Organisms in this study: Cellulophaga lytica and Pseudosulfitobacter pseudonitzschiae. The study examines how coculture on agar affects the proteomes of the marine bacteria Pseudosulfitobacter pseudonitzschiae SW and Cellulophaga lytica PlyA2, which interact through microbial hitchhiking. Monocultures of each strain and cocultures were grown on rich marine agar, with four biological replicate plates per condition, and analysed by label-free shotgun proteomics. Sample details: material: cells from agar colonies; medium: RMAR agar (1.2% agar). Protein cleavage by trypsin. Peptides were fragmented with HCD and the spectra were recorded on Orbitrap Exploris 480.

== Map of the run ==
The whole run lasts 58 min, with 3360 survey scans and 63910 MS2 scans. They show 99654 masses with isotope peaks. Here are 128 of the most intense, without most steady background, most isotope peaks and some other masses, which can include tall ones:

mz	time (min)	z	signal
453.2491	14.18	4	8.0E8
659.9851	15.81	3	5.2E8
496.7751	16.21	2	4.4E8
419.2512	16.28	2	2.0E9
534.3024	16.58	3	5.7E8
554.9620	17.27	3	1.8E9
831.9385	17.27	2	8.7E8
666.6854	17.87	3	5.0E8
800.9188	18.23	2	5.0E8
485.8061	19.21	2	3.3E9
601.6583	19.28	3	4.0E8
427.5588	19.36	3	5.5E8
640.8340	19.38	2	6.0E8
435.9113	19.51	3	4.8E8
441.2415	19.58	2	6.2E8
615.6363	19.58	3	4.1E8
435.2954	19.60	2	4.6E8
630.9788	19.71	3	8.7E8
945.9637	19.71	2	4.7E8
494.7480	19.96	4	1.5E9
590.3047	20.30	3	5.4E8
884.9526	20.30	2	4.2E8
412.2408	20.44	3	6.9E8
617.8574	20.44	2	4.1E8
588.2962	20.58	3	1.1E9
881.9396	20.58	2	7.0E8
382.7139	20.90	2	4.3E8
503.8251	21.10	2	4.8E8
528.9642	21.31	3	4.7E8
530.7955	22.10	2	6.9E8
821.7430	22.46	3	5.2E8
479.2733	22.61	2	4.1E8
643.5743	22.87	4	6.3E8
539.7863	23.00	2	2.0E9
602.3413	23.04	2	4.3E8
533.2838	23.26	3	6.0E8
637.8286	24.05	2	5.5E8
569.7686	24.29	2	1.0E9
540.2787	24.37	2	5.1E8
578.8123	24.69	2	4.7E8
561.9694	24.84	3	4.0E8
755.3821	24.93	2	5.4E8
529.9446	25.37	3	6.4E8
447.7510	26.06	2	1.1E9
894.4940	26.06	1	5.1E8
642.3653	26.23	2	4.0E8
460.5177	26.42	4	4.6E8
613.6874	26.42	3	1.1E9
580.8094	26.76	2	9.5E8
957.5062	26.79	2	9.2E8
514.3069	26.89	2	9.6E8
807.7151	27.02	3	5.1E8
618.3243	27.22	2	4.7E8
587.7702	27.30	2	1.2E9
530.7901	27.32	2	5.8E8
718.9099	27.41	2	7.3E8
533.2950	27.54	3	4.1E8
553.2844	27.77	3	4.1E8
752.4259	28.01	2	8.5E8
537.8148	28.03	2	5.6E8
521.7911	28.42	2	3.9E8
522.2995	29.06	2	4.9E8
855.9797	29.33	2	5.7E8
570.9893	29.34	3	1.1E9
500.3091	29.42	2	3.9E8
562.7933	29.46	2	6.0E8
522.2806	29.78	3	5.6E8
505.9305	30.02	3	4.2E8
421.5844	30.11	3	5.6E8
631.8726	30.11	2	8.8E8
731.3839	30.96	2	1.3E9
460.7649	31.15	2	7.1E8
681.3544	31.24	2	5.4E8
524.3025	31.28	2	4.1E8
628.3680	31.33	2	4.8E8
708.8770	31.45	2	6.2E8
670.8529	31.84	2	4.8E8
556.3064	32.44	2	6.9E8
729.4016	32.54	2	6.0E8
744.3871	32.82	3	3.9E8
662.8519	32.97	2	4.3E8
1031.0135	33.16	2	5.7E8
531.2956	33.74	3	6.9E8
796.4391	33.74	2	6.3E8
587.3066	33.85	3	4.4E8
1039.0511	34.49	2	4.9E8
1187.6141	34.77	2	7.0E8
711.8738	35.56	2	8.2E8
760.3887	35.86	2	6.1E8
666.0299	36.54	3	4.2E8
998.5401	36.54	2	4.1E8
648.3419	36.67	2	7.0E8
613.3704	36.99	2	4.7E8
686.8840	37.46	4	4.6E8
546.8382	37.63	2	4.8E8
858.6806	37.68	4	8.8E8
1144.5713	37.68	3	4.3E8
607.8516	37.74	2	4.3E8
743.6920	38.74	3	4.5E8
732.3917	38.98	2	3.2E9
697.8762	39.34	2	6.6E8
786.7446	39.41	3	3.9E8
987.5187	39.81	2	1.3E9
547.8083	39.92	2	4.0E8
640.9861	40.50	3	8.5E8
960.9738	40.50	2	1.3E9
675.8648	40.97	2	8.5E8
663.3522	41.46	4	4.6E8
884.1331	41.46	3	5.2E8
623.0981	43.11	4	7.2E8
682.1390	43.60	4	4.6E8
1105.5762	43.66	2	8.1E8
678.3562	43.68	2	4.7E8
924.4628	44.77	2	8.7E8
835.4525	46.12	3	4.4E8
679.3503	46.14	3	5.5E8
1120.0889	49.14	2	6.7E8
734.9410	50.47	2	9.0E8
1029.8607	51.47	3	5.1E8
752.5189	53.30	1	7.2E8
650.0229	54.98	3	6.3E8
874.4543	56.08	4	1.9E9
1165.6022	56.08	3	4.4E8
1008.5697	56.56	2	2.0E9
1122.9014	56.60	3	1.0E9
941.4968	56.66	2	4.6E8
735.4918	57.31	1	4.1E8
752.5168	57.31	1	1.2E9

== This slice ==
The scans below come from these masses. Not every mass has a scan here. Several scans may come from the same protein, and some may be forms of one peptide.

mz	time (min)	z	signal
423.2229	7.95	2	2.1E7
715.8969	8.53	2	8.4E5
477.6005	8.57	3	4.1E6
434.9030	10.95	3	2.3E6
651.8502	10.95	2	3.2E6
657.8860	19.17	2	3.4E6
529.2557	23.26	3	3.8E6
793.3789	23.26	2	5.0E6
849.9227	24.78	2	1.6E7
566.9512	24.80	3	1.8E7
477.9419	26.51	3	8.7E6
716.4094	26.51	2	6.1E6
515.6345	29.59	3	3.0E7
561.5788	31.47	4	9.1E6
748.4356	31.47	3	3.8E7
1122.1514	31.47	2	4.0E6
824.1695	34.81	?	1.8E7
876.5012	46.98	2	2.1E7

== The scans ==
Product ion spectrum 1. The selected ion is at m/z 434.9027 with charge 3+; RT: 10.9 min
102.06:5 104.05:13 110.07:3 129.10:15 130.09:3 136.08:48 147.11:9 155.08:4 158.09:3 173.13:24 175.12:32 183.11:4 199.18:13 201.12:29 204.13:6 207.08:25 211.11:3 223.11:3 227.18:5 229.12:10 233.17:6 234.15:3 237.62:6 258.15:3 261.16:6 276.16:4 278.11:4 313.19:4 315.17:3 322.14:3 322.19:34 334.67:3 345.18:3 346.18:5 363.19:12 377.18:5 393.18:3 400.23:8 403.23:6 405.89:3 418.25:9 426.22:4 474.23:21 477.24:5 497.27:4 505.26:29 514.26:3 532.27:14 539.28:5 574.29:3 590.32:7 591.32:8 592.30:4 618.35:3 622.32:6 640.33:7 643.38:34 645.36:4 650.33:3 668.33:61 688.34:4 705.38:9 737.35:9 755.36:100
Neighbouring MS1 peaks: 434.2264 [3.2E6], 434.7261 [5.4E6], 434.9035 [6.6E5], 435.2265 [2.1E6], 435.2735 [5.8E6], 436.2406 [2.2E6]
Peak annotations: 102.06 [a1]; 129.10 [y1-H2O]; 130.09 [y1-NH3]; 147.11 [y1]; 204.13 [y2]; 315.17 [y3-NH3]; 403.23 [y4]; 514.26 [y5-H2O]; 532.27 [y5]; 539.28 [b5-H2O]; 640.33 [b6-H2O]; 645.36 [y6]
Interpretation: EAEKVTIEAQGK
How sure: strong, 90%
Protein: Band 7 protein (Celly_2960, F0RCP5)

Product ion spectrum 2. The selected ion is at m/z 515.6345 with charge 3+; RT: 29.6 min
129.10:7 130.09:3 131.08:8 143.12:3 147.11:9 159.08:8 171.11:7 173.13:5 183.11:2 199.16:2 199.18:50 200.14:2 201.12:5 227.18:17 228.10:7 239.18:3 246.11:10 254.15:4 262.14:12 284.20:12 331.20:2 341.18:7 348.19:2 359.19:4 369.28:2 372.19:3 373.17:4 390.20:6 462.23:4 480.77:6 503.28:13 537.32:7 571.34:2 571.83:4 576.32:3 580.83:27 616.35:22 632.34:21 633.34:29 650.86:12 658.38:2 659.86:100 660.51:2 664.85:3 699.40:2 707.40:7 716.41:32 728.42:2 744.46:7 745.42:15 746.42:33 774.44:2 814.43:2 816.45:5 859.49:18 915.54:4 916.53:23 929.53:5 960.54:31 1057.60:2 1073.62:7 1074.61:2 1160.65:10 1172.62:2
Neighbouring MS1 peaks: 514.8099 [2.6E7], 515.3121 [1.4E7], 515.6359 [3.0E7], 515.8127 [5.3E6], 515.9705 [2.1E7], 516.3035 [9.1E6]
Peak annotations: 129.10 [y1-H2O]; 130.09 [y1-NH3]; 131.08 [int(SA-CO)]; 147.11 [y1]; 159.08 [int(SA)]; 173.13 [int(LS-CO)]; 183.11 [int(LS-H2O)]; 199.18 [a2]; 201.12 [int(LS)]; 227.18 [b2]; 228.10 [int(SAS-H2O)]; 246.11 [int(SAS)]; 262.14 [y2]; 359.19 [int(LSAS)]; 372.19 [y3-H2O]; 373.17 [y3-NH3]; 390.20 [y3]; 480.77 [y8²⁺]; 503.28 [y4]; 537.32 [y9²⁺]; 571.83 [y10-H2O²⁺]; 580.83 [y10²⁺]; 616.35 [y11²⁺]; 650.86 [y12-H2O²⁺]; 659.86 [y12²⁺]; 707.40 [y13-H2O²⁺]; 716.41 [y13²⁺]; 744.46 [y6]; 859.49 [y7]; 929.53 [b9]; 960.54 [y8]; 1073.62 [y9]; 1160.65 [y10]
Interpretation: ILSASLTDKILQDK
How sure: very strong, 99%
Protein: Band 7 protein (Celly_2960, F0RCP5)
Another precursor seems to contribute: IGILGLNGSGK [z=2] - 171.11 [b2]; 284.20 [b3]; 348.19 [y4]; 462.23 [y5]; 632.34 [y7]; 745.42 [y8]

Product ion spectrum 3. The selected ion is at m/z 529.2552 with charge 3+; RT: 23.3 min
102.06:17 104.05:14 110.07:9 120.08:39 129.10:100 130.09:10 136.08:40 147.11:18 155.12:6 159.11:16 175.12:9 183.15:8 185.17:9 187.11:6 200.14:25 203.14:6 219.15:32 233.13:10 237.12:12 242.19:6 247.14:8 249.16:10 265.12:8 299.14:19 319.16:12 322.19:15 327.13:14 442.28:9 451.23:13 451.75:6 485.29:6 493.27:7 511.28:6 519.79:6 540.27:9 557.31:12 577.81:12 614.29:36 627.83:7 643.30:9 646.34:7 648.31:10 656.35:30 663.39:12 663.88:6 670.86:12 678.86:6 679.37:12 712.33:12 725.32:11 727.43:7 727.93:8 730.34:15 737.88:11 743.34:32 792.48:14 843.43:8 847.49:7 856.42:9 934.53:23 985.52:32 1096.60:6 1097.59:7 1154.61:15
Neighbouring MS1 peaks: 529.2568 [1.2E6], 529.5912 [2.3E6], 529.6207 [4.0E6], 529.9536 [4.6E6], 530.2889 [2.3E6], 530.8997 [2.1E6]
Peak annotations: 102.06 [E immonium]; 120.08 [b2-H2O²⁺]; 136.08 [Y immonium]; 175.12 [y1]; 299.14 [y4-NH3²⁺]; 322.19 [y2]; 451.23 [y3]; 614.29 [y4]; 643.30 [b5]; 712.33 [b6-H2O]; 725.32 [y5-H2O]; 730.34 [b6]; 743.34 [y5]; 843.43 [b7]; 856.42 [y6]
Interpretation: KQEQESLEYEFR
How sure: very strong, 99%
Protein: Band 7 protein (Celly_2960, F0RCP5)

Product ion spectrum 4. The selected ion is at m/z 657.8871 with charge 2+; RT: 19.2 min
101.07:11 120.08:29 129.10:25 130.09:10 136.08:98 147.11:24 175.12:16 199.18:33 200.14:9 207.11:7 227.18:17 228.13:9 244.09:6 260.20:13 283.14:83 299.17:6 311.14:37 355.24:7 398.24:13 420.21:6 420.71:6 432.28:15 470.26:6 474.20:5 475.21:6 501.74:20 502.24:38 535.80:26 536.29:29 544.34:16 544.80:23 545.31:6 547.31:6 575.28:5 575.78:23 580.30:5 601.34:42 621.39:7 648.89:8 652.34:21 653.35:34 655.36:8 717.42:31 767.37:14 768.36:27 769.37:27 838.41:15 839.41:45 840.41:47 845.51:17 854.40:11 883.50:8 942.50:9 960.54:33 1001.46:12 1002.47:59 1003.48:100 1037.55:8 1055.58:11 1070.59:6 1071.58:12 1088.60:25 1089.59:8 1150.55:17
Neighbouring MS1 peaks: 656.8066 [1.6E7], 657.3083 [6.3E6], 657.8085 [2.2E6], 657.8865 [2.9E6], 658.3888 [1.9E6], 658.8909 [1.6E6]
Peak annotations: 101.07 [Q immonium]; 129.10 [y1-H2O]; 130.09 [y1-NH3]; 147.11 [y1]; 199.18 [a2]; 227.18 [b2]; 260.20 [y2]; 355.24 [b3]; 432.28 [y4]; 470.26 [b4]; 535.80 [y10-H2O²⁺]; 536.29 [y10-NH3²⁺]; 544.80 [y10²⁺]; 547.31 [y5]; 601.34 [y11²⁺]; 717.42 [y7]; 845.51 [y8]; 960.54 [y9]; 1055.58 [b10]; 1070.59 [y10-H2O]; 1071.58 [y10-NH3]; 1088.60 [y10]
Interpretation: ILQDKGIDATIK
How sure: very strong, 99%
Protein: Band 7 protein (Celly_2960, F0RCP5)
Another precursor seems to contribute: YFYADGYKER [z=2] - 175.12 [y1]; 311.14 [b2]; 474.20 [b3]; 652.34 [y5]; 767.37 [y6]; 838.41 [y7]

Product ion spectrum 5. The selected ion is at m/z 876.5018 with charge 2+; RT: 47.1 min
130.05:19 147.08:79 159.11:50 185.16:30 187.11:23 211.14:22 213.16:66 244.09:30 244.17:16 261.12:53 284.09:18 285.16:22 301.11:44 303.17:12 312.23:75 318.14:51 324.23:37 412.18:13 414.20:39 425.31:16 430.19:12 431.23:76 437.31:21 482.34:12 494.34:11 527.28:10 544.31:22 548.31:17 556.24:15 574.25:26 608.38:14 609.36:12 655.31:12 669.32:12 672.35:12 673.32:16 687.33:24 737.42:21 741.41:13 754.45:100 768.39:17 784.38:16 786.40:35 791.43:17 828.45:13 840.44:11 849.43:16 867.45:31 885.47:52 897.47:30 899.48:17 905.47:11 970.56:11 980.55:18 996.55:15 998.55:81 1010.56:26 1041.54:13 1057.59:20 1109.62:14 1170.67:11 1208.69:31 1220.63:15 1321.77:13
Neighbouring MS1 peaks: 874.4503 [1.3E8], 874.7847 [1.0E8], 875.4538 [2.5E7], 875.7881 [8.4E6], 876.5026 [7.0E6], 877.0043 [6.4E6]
Peak annotations: 130.05 [y1-NH3]; 147.08 [y1]; 185.16 [a2]; 211.14 [int(LP)]; 213.16 [b2]; 244.09 [y2-NH3]; 261.12 [y2]; 285.16 [int(LGN)]; 301.11 [y3-NH3]; 312.23 [b3]; 318.14 [y3]; 324.23 [int(LPL)]; 414.20 [y4-NH3]; 425.31 [b4]; 431.23 [y4]; 437.31 [int(LPLI)]; 482.34 [b5]; 494.34 [int(PLILG)]; 527.28 [y5-NH3]; 544.31 [y5]; 608.38 [b7-H2O]; 737.42 [y7-NH3]; 741.41 [b8]; 754.45 [y7]; 828.45 [b9]; 867.45 [b10-H2O]; 885.47 [b10]; 970.56 [a11]; 980.55 [b11-H2O]; 998.55 [b11]; 1208.69 [b13]; 1321.77 [b14]
Interpretation: VIVIGSGDSGLPLILGNQ
How sure: very strong, 99%
Protein: Band 7 protein (Celly_2960, F0RCP5)

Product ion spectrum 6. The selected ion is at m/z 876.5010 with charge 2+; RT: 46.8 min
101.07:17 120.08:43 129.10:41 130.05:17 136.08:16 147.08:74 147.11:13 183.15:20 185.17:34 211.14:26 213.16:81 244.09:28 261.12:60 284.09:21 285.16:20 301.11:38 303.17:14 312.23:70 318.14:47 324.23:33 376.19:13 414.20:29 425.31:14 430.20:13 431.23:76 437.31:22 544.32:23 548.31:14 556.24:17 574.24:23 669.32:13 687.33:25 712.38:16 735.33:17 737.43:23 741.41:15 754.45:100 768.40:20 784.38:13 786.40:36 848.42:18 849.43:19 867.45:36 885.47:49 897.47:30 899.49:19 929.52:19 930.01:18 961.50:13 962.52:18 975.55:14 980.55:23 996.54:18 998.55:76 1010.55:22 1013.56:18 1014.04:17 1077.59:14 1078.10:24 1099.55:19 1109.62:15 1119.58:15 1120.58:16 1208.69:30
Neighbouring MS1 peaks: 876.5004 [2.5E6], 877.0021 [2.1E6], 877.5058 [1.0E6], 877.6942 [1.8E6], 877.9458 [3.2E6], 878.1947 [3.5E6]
Same precursor as scan 5 and at about the same time. The peaks in common include that scan's b11, b13, y1, y2, y3, y4, y5 and y7.
Peak annotations: 101.07 [Q immonium]; 130.05 [y1-NH3]; 147.08 [y1]; 183.15 [int(LP-CO)]; 185.17 [a2]; 211.14 [int(LP)]; 213.16 [b2]; 244.09 [y2-NH3]; 261.12 [y2]; 285.16 [int(LGN)]; 301.11 [y3-NH3]; 312.23 [b3]; 318.14 [y3]; 324.23 [int(LPL)]; 414.20 [y4-NH3]; 425.31 [b4]; 431.23 [y4]; 437.31 [int(LPLI)]; 544.32 [y5]; 737.43 [y7-NH3]; 741.41 [b8]; 754.45 [y7]; 867.45 [b10-H2O]; 885.47 [b10]; 980.55 [b11-H2O]; 998.55 [b11]; 1077.59 [b12-H2O]; 1208.69 [b13]
Interpretation: VIVIGSGDSGLPLILGNQ
How sure: very strong, 99%
Protein: Band 7 protein (Celly_2960, F0RCP5)

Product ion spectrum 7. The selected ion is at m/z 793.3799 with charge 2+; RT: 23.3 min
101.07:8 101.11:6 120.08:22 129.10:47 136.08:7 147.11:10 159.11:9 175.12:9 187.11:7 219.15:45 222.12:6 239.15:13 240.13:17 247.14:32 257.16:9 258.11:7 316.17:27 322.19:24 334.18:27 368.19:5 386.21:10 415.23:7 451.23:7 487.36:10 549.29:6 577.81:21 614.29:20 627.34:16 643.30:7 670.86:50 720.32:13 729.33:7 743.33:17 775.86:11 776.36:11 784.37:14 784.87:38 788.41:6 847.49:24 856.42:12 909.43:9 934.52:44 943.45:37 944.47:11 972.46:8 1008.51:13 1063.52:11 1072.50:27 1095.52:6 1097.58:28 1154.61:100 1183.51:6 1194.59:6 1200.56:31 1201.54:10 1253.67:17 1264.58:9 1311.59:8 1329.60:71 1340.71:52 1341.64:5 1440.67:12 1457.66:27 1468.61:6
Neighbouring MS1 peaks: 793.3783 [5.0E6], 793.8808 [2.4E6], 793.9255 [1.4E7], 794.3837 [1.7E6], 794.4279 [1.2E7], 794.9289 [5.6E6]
Same neutral mass as scan 3, in a different charge state and at about the same time. Shared peaks include scan 3's b5, y1, y2, y3, y4, y5 and y6.
Peak annotations: 101.07 [Q immonium]; 101.11 [a1]; 120.08 [F immonium]; 136.08 [Y immonium]; 175.12 [y1]; 239.15 [b2-H2O]; 240.13 [b2-NH3]; 257.16 [b2]; 258.11 [int(QE)]; 322.19 [y2]; 368.19 [b3-H2O]; 386.21 [b3]; 451.23 [y3]; 614.29 [y4]; 643.30 [b5]; 720.32 [y11-H2O²⁺]; 729.33 [y11²⁺]; 743.33 [y5]; 784.37 [precursor-H2O²⁺]; 784.87 [precursor-NH3²⁺]; 856.42 [y6]; 943.45 [y7]; 944.47 [a8]; 972.46 [b8]; 1072.50 [y8]; 1183.51 [y9-NH3]; 1200.56 [y9]; 1264.58 [b10]; 1311.59 [y10-H2O]; 1329.60 [y10]; 1457.66 [y11]
Interpretation: KQEQESLEYEFR
How sure: very strong, 99%
Protein: Band 7 protein (Celly_2960, F0RCP5)

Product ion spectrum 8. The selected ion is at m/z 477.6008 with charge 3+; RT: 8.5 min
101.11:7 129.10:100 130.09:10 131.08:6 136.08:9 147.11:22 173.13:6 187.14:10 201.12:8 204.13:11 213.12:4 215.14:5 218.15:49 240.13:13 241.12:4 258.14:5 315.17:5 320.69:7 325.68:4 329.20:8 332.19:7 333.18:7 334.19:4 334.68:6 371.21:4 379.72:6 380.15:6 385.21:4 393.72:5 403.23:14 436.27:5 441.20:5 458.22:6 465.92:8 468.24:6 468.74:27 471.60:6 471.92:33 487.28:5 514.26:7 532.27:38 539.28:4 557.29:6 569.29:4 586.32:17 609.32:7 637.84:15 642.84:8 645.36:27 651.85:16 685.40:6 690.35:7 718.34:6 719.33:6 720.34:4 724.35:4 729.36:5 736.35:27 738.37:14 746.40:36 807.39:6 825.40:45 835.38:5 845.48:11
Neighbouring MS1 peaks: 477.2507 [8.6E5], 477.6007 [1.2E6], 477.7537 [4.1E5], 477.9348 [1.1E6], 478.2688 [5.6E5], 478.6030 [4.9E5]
Against scan 1, this peptide measures about 128.09 Da heavier. Shared peaks include scan 1's y1, y2, y4, y5 and y6.
Peak annotations: 101.11 [a1]; 129.10 [y1-H2O]; 130.09 [y1-NH3]; 147.11 [y1]; 173.13 [int(VT-CO)]; 187.14 [int(TI-CO)]; 201.12 [int(VT)]; 204.13 [y2]; 215.14 [int(TI)]; 240.13 [b2-H2O]; 241.12 [b2-NH3]; 258.14 [b2]; 315.17 [y3-NH3]; 332.19 [y3]; 334.19 [b6-H2O²⁺]; 334.68 [b6-NH3²⁺]; 385.21 [b7-NH3²⁺]; 393.72 [b7²⁺]; 403.23 [y4]; 441.20 [b4-NH3]; 458.22 [b4]; 471.60 [precursor-H2O³⁺]; 471.92 [precursor-NH3³⁺]; 487.28 [y9²⁺]; 514.26 [y5-H2O]; 532.27 [y5]; 569.29 [b5-NH3]; 586.32 [b5]; 642.84 [b12²⁺]; 645.36 [y6]; 651.85 [y12²⁺]; 746.40 [y7]; 845.48 [y8]
Interpretation: KEAEKVTIEAQGK
How sure: very strong, 99%
Protein: Band 7 protein (Celly_2960, F0RCP5)
Another precursor seems to contribute: KSEYIDAK [z=2] - 218.15 [y2]; 333.18 [y3]; 609.32 [y5]; 736.35 [b6]; 738.37 [y6]; 807.39 [b7]; 825.40 [y7]

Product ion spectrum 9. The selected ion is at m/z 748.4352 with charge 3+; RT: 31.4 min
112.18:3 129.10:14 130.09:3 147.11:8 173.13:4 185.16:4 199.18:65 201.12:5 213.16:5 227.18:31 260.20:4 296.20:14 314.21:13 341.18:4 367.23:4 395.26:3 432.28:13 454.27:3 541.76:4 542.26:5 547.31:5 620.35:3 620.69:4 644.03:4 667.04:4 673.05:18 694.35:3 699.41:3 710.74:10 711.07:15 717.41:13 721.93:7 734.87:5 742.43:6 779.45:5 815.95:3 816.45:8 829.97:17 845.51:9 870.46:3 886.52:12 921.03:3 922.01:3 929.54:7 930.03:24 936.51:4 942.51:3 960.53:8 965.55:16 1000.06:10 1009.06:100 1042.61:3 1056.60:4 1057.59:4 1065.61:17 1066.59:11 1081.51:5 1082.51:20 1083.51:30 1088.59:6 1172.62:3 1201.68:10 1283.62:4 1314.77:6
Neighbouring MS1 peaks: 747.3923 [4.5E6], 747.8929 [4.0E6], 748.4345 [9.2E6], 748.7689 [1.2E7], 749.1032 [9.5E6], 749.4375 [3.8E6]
Relative to scan 2, this peptide measures about 698.40 Da heavier. Shared peaks include that scan's b2, b9 and y1. Shifted by that mass, divided by the ion's charge: scan 2's y2 to 960.53 (y9 here), y3 to 1088.59 (y10 here), y4 to 1201.68 (y11 here), y8²⁺ to 829.97 (y15²⁺ here), y9²⁺ to 886.52 (y16²⁺ here).
Peak annotations: 129.10 [y1-H2O]; 130.09 [y1-NH3]; 147.11 [y1]; 173.13 [int(LS-CO)]; 199.18 [a2]; 201.12 [int(LS)]; 227.18 [b2]; 260.20 [y2]; 296.20 [b3-H2O]; 314.21 [b3]; 367.23 [b4-H2O]; 432.28 [y4]; 454.27 [b5-H2O]; 547.31 [y5]; 644.03 [y18³⁺]; 673.05 [y19³⁺]; 699.41 [y7-H2O]; 710.74 [y20³⁺]; 711.07 [y20³⁺ isotope]; 717.41 [y7]; 721.93 [y13²⁺]; 742.43 [precursor-H2O³⁺]; 779.45 [y14²⁺]; 829.97 [y15²⁺]; 845.51 [y8]; 886.52 [y16²⁺]; 921.03 [y17-H2O²⁺]; 929.54 [b9]; 930.03 [y17²⁺]; 960.53 [y9]; 965.55 [y18²⁺]; 1000.06 [y19-H2O²⁺]; 1009.06 [y19²⁺]; 1042.61 [b10]; 1056.60 [y20-H2O²⁺]; 1065.61 [y20²⁺]; 1088.59 [y10]; 1201.68 [y11]; 1314.77 [y12]
Interpretation: ILSASLTDKILQDKGIDATIK
How sure: very strong, 99%
Protein: Band 7 protein (Celly_2960, F0RCP5)

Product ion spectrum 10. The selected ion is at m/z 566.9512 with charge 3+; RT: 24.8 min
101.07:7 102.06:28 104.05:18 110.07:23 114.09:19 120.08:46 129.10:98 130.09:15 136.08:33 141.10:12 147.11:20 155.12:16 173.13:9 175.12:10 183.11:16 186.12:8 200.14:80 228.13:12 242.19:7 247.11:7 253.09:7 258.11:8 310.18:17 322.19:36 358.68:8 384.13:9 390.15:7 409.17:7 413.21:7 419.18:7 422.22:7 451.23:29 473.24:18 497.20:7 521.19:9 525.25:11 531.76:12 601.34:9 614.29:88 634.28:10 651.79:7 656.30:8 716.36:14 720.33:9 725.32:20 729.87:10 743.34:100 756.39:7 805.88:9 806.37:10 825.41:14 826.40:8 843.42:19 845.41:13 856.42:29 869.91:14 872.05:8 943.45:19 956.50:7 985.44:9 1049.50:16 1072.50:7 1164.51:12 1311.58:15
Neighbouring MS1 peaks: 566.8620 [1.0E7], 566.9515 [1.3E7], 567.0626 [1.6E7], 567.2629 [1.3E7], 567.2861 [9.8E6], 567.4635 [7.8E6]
Against scan 7, the neutral mass is about 113.09 Da heavier. Recurring here: that scan's y1, y2, y3, y4, y5, y6, y7 and y8. Shifted by that mass: that scan's b5 to 756.39 (b6 here).
Peak annotations: 101.07 [Q immonium]; 102.06 [E immonium]; 120.08 [F immonium]; 136.08 [Y immonium]; 175.12 [y1]; 242.19 [b2]; 258.11 [int(QE)]; 322.19 [y2]; 413.21 [b7-H2O²⁺]; 422.22 [b7²⁺]; 451.23 [y3]; 614.29 [y4]; 656.30 [y10-H2O²⁺]; 725.32 [y5-H2O]; 743.34 [y5]; 756.39 [b6]; 825.41 [b7-H2O]; 826.40 [b7-NH3]; 843.42 [b7]; 856.42 [y6]; 943.45 [y7]; 956.50 [b8]; 1072.50 [y8]; 1311.58 [y10-H2O]
Interpretation: LKQEQESLEYEFR
How sure: very strong, 98%
Protein: Band 7 protein (Celly_2960, F0RCP5)

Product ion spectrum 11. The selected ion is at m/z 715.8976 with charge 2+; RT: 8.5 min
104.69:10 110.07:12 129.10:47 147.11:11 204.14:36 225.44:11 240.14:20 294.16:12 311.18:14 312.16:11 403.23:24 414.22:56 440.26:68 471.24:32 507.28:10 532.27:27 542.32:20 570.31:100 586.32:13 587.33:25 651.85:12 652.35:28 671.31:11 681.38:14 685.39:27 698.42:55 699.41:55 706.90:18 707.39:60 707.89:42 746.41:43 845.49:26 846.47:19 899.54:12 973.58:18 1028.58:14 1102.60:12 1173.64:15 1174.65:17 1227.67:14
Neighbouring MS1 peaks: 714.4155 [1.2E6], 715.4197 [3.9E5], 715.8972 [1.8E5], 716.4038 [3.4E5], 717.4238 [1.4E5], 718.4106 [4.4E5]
Same neutral mass as scan 8, at another charge and at about the same time. Recurring here: scan 8's b5, y1, y2, y4, y5, y7, y8 and y12²⁺.
Peak annotations: 129.10 [y1-H2O]; 147.11 [y1]; 204.14 [y2]; 240.14 [b2-H2O]; 311.18 [b3-H2O]; 403.23 [y4]; 532.27 [y5]; 586.32 [b5]; 587.33 [y11²⁺]; 651.85 [y12²⁺]; 685.39 [b6]; 706.90 [precursor-H2O²⁺]; 707.39 [precursor-NH3²⁺]; 746.41 [y7]; 845.49 [y8]; 973.58 [y9]; 1028.58 [b9]; 1102.60 [y10]; 1173.64 [y11]; 1174.65 [y11 isotope]; 1227.67 [b11]
Interpretation: KEAEKVTIEAQGK
How sure: very strong, 99%
Protein: Band 7 protein (Celly_2960, F0RCP5)

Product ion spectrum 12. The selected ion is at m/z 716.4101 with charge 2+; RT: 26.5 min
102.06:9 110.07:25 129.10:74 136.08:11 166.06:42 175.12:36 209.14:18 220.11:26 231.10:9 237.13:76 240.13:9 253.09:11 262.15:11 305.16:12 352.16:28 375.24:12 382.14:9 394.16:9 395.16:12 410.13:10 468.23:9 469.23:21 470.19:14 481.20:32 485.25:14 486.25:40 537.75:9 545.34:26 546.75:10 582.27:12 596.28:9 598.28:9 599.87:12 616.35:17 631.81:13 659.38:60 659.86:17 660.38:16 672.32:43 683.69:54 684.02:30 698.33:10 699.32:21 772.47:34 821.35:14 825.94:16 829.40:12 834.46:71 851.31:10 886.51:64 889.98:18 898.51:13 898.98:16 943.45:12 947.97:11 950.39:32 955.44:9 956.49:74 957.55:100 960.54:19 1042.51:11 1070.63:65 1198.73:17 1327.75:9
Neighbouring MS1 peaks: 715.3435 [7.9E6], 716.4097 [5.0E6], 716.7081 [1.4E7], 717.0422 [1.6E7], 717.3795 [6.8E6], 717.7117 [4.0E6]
Peak annotations: 129.10 [y1-H2O]; 486.25 [y4-NH3]; 616.35 [y11²⁺]; 659.86 [y12²⁺]; 960.54 [y8]
Interpretation: LSASLTDKILQDK
How sure: weak, 45%
Lower-ranked matches: something unlisted (weak, 55%)
Protein: Band 7 protein (Celly_2960, F0RCP5), if the peptide is right

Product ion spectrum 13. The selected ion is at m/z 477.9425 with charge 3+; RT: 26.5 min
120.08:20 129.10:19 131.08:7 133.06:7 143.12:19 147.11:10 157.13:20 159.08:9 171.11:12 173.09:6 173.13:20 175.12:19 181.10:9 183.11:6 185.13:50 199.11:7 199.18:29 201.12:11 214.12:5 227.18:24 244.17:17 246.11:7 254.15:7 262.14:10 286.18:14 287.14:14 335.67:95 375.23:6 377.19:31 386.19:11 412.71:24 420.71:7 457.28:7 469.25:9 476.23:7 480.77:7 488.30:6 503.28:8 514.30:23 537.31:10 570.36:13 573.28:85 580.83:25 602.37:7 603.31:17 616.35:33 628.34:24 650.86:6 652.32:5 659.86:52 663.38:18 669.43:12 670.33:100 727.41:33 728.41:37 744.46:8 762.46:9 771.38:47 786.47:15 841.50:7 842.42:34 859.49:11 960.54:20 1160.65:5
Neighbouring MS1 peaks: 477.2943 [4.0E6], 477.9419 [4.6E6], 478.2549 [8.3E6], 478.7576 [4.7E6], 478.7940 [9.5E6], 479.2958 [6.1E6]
Compared with scan 2, the neutral mass is about 113.08 Da lighter. The peaks in common include scan 2's y7, y8, y8²⁺, y9²⁺, y10, y10²⁺, y11²⁺ and y12²⁺.
Peak annotations: 129.10 [y1-H2O]; 147.11 [y1]; 173.13 [a2]; 183.11 [b2-H2O]; 201.12 [b2]; 244.17 [a3]; 246.11 [int(SAS)]; 254.15 [b3-H2O]; 262.14 [y2]; 480.77 [y8²⁺]; 503.28 [y4]; 537.31 [y9²⁺]; 580.83 [y10²⁺]; 616.35 [y11²⁺]; 650.86 [y12-H2O²⁺]; 659.86 [y12²⁺]; 670.33 [b7-H2O]; 744.46 [y6]; 859.49 [y7]; 960.54 [y8]; 1160.65 [y10]
Interpretation: LSASLTDKILQDK
How sure: very strong, 99%
Protein: Band 7 protein (Celly_2960, F0RCP5)

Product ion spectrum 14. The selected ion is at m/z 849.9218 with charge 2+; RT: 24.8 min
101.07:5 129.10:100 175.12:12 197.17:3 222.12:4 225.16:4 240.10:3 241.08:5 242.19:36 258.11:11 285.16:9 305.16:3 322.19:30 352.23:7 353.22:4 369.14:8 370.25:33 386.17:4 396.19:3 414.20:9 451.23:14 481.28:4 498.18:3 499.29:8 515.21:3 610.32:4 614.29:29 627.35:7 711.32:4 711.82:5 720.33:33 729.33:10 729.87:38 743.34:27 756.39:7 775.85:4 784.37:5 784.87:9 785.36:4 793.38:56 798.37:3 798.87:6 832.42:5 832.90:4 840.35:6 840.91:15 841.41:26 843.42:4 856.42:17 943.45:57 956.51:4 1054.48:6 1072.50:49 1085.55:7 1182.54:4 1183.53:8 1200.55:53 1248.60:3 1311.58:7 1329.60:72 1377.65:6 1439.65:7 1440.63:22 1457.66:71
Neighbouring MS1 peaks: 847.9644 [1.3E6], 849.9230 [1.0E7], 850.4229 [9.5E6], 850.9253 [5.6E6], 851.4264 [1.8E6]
Same neutral mass as scan 10, in a different charge state and at about the same time. The peaks in common include that scan's y1, y2, y3, y4, y5, y6, y7 and y8.
Peak annotations: 101.07 [Q immonium]; 175.12 [y1]; 225.16 [b2-NH3]; 240.10 [int(QE-H2O)]; 242.19 [b2]; 258.11 [int(QE)]; 305.16 [y2-NH3]; 322.19 [y2]; 352.23 [b3-H2O]; 353.22 [b3-NH3]; 370.25 [b3]; 386.17 [int(QEQ)]; 451.23 [y3]; 481.28 [b4-H2O]; 499.29 [b4]; 515.21 [int(QEQE)]; 610.32 [b5-NH3]; 614.29 [y4]; 627.35 [b5]; 720.33 [y11-H2O²⁺]; 729.33 [y11²⁺]; 743.34 [y5]; 756.39 [b6]; 784.37 [y12-H2O²⁺]; 784.87 [y12-NH3²⁺]; 793.38 [y12²⁺]; 840.91 [precursor-H2O²⁺]; 841.41 [precursor-NH3²⁺]; 843.42 [b7]; 856.42 [y6]; 943.45 [y7]; 956.51 [b8]; 1054.48 [y8-H2O]; 1072.50 [y8]; 1085.55 [b9]; 1182.54 [y9-H2O]; 1183.53 [y9-NH3]; 1200.55 [y9]; 1248.60 [b10]; 1311.58 [y10-H2O]; 1329.60 [y10]; 1377.65 [b11]; 1439.65 [y11-H2O]; 1440.63 [y11-NH3]; 1457.66 [y11]
Interpretation: LKQEQESLEYEFR
How sure: very strong, 99%
Protein: Band 7 protein (Celly_2960, F0RCP5)

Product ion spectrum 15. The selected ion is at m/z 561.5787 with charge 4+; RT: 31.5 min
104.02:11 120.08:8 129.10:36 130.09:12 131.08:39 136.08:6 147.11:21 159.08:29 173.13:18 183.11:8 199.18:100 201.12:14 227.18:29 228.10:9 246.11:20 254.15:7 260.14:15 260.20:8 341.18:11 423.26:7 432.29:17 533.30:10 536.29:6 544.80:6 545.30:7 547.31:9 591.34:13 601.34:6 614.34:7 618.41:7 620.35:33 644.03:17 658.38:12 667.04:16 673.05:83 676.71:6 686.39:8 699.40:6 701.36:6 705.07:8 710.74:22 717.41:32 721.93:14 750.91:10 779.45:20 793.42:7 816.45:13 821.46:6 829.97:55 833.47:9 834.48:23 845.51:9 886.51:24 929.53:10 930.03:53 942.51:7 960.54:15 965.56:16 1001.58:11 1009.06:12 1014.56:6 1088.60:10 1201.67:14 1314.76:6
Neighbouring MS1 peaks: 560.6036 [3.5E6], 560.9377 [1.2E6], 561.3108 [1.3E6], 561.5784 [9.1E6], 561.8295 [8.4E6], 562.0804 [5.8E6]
The same neutral mass as scan 9, at another charge and at about the same time. The peaks in common include that scan's y15²⁺, y16²⁺, y17²⁺, y18²⁺, y18³⁺, y19²⁺, y19³⁺ and y20³⁺.
Peak annotations: 129.10 [y1-H2O]; 130.09 [y1-NH3]; 131.08 [int(SA-CO)]; 147.11 [y1]; 159.08 [int(SA)]; 173.13 [int(LS-CO)]; 183.11 [int(LS-H2O)]; 199.18 [a2]; 201.12 [int(LS)]; 227.18 [b2]; 228.10 [int(SAS-H2O)]; 246.11 [int(SAS)]; 260.20 [y2]; 423.26 [y8²⁺]; 432.29 [y4]; 536.29 [y10-NH3²⁺]; 544.80 [y10²⁺]; 545.30 [y10²⁺ isotope]; 547.31 [y5]; 591.34 [y16³⁺]; 601.34 [y11²⁺]; 620.35 [y17³⁺]; 644.03 [y18³⁺]; 673.05 [y19³⁺]; 699.40 [y7-H2O]; 710.74 [y20³⁺]; 717.41 [y7]; 721.93 [y13²⁺]; 779.45 [y14²⁺]; 821.46 [y15-NH3²⁺]; 829.97 [y15²⁺]; 845.51 [y8]; 886.51 [y16²⁺]; 929.53 [b9]; 930.03 [y17²⁺]; 960.54 [y9]; 965.56 [y18²⁺]; 1009.06 [y19²⁺]; 1088.60 [y10]; 1201.67 [y11]; 1314.76 [y12]
Interpretation: ILSASLTDKILQDKGIDATIK
How sure: very strong, 99%
Protein: Band 7 protein (Celly_2960, F0RCP5)

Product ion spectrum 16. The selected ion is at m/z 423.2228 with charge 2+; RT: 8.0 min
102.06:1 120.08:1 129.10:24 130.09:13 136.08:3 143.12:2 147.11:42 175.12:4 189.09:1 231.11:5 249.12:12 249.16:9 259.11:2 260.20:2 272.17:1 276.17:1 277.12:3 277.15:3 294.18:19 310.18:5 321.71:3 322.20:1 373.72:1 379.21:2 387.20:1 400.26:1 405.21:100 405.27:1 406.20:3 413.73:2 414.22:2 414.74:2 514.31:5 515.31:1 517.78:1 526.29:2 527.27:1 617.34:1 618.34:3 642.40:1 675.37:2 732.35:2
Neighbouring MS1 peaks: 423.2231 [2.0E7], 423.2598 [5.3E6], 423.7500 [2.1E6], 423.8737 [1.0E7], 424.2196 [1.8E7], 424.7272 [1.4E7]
Peak annotations: 102.06 [E immonium]; 129.10 [y1-H2O]; 130.09 [y1-NH3]; 147.11 [y1]; 732.35 [y7]
Interpretation: LSESPNAK
How sure: very weak, 25%
Lower-ranked matches: something unlisted (moderate, 75%)
Protein: Band 7 protein (Celly_2960, F0RCP5), if the peptide is right

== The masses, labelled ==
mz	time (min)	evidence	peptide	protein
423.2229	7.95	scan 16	LSESPNAK (only a guess)	Band 7 protein (F0RCP5), if the peptide is right
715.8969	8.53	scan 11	KEAEKVTIEAQGK	Band 7 protein (F0RCP5)
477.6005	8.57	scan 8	KEAEKVTIEAQGK	Band 7 protein (F0RCP5)
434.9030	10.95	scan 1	EAEKVTIEAQGK	Band 7 protein (F0RCP5)
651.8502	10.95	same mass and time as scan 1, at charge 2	EAEKVTIEAQGK	Band 7 protein (F0RCP5)
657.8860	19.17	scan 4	ILQDKGIDATIK	Band 7 protein (F0RCP5)
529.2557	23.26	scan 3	KQEQESLEYEFR	Band 7 protein (F0RCP5)
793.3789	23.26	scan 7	KQEQESLEYEFR	Band 7 protein (F0RCP5)
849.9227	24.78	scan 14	LKQEQESLEYEFR	Band 7 protein (F0RCP5)
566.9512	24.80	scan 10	LKQEQESLEYEFR	Band 7 protein (F0RCP5)
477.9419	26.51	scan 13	LSASLTDKILQDK	Band 7 protein (F0RCP5)
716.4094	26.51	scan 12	LSASLTDKILQDK (only a guess)	Band 7 protein (F0RCP5), if the peptide is right
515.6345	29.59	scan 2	ILSASLTDKILQDK	Band 7 protein (F0RCP5)
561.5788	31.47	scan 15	ILSASLTDKILQDKGIDATIK	Band 7 protein (F0RCP5)
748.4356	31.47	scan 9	ILSASLTDKILQDKGIDATIK	Band 7 protein (F0RCP5)
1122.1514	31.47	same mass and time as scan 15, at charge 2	ILSASLTDKILQDKGIDATIK	Band 7 protein (F0RCP5)
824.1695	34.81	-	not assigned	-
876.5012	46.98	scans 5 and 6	VIVIGSGDSGLPLILGNQ	Band 7 protein (F0RCP5)

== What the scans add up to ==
- Scans 1, 2, 3, 4, 5, 6, 7, 8, 9, 10, 11, 13, 14 and 15: 9 peptides of Band 7 protein (Celly_2960, F0RCP5). These scans cover residues 189-201, 207-219, 225-245 and 254-271 of its 271 residues. Scans 12 and 16 may belong here too.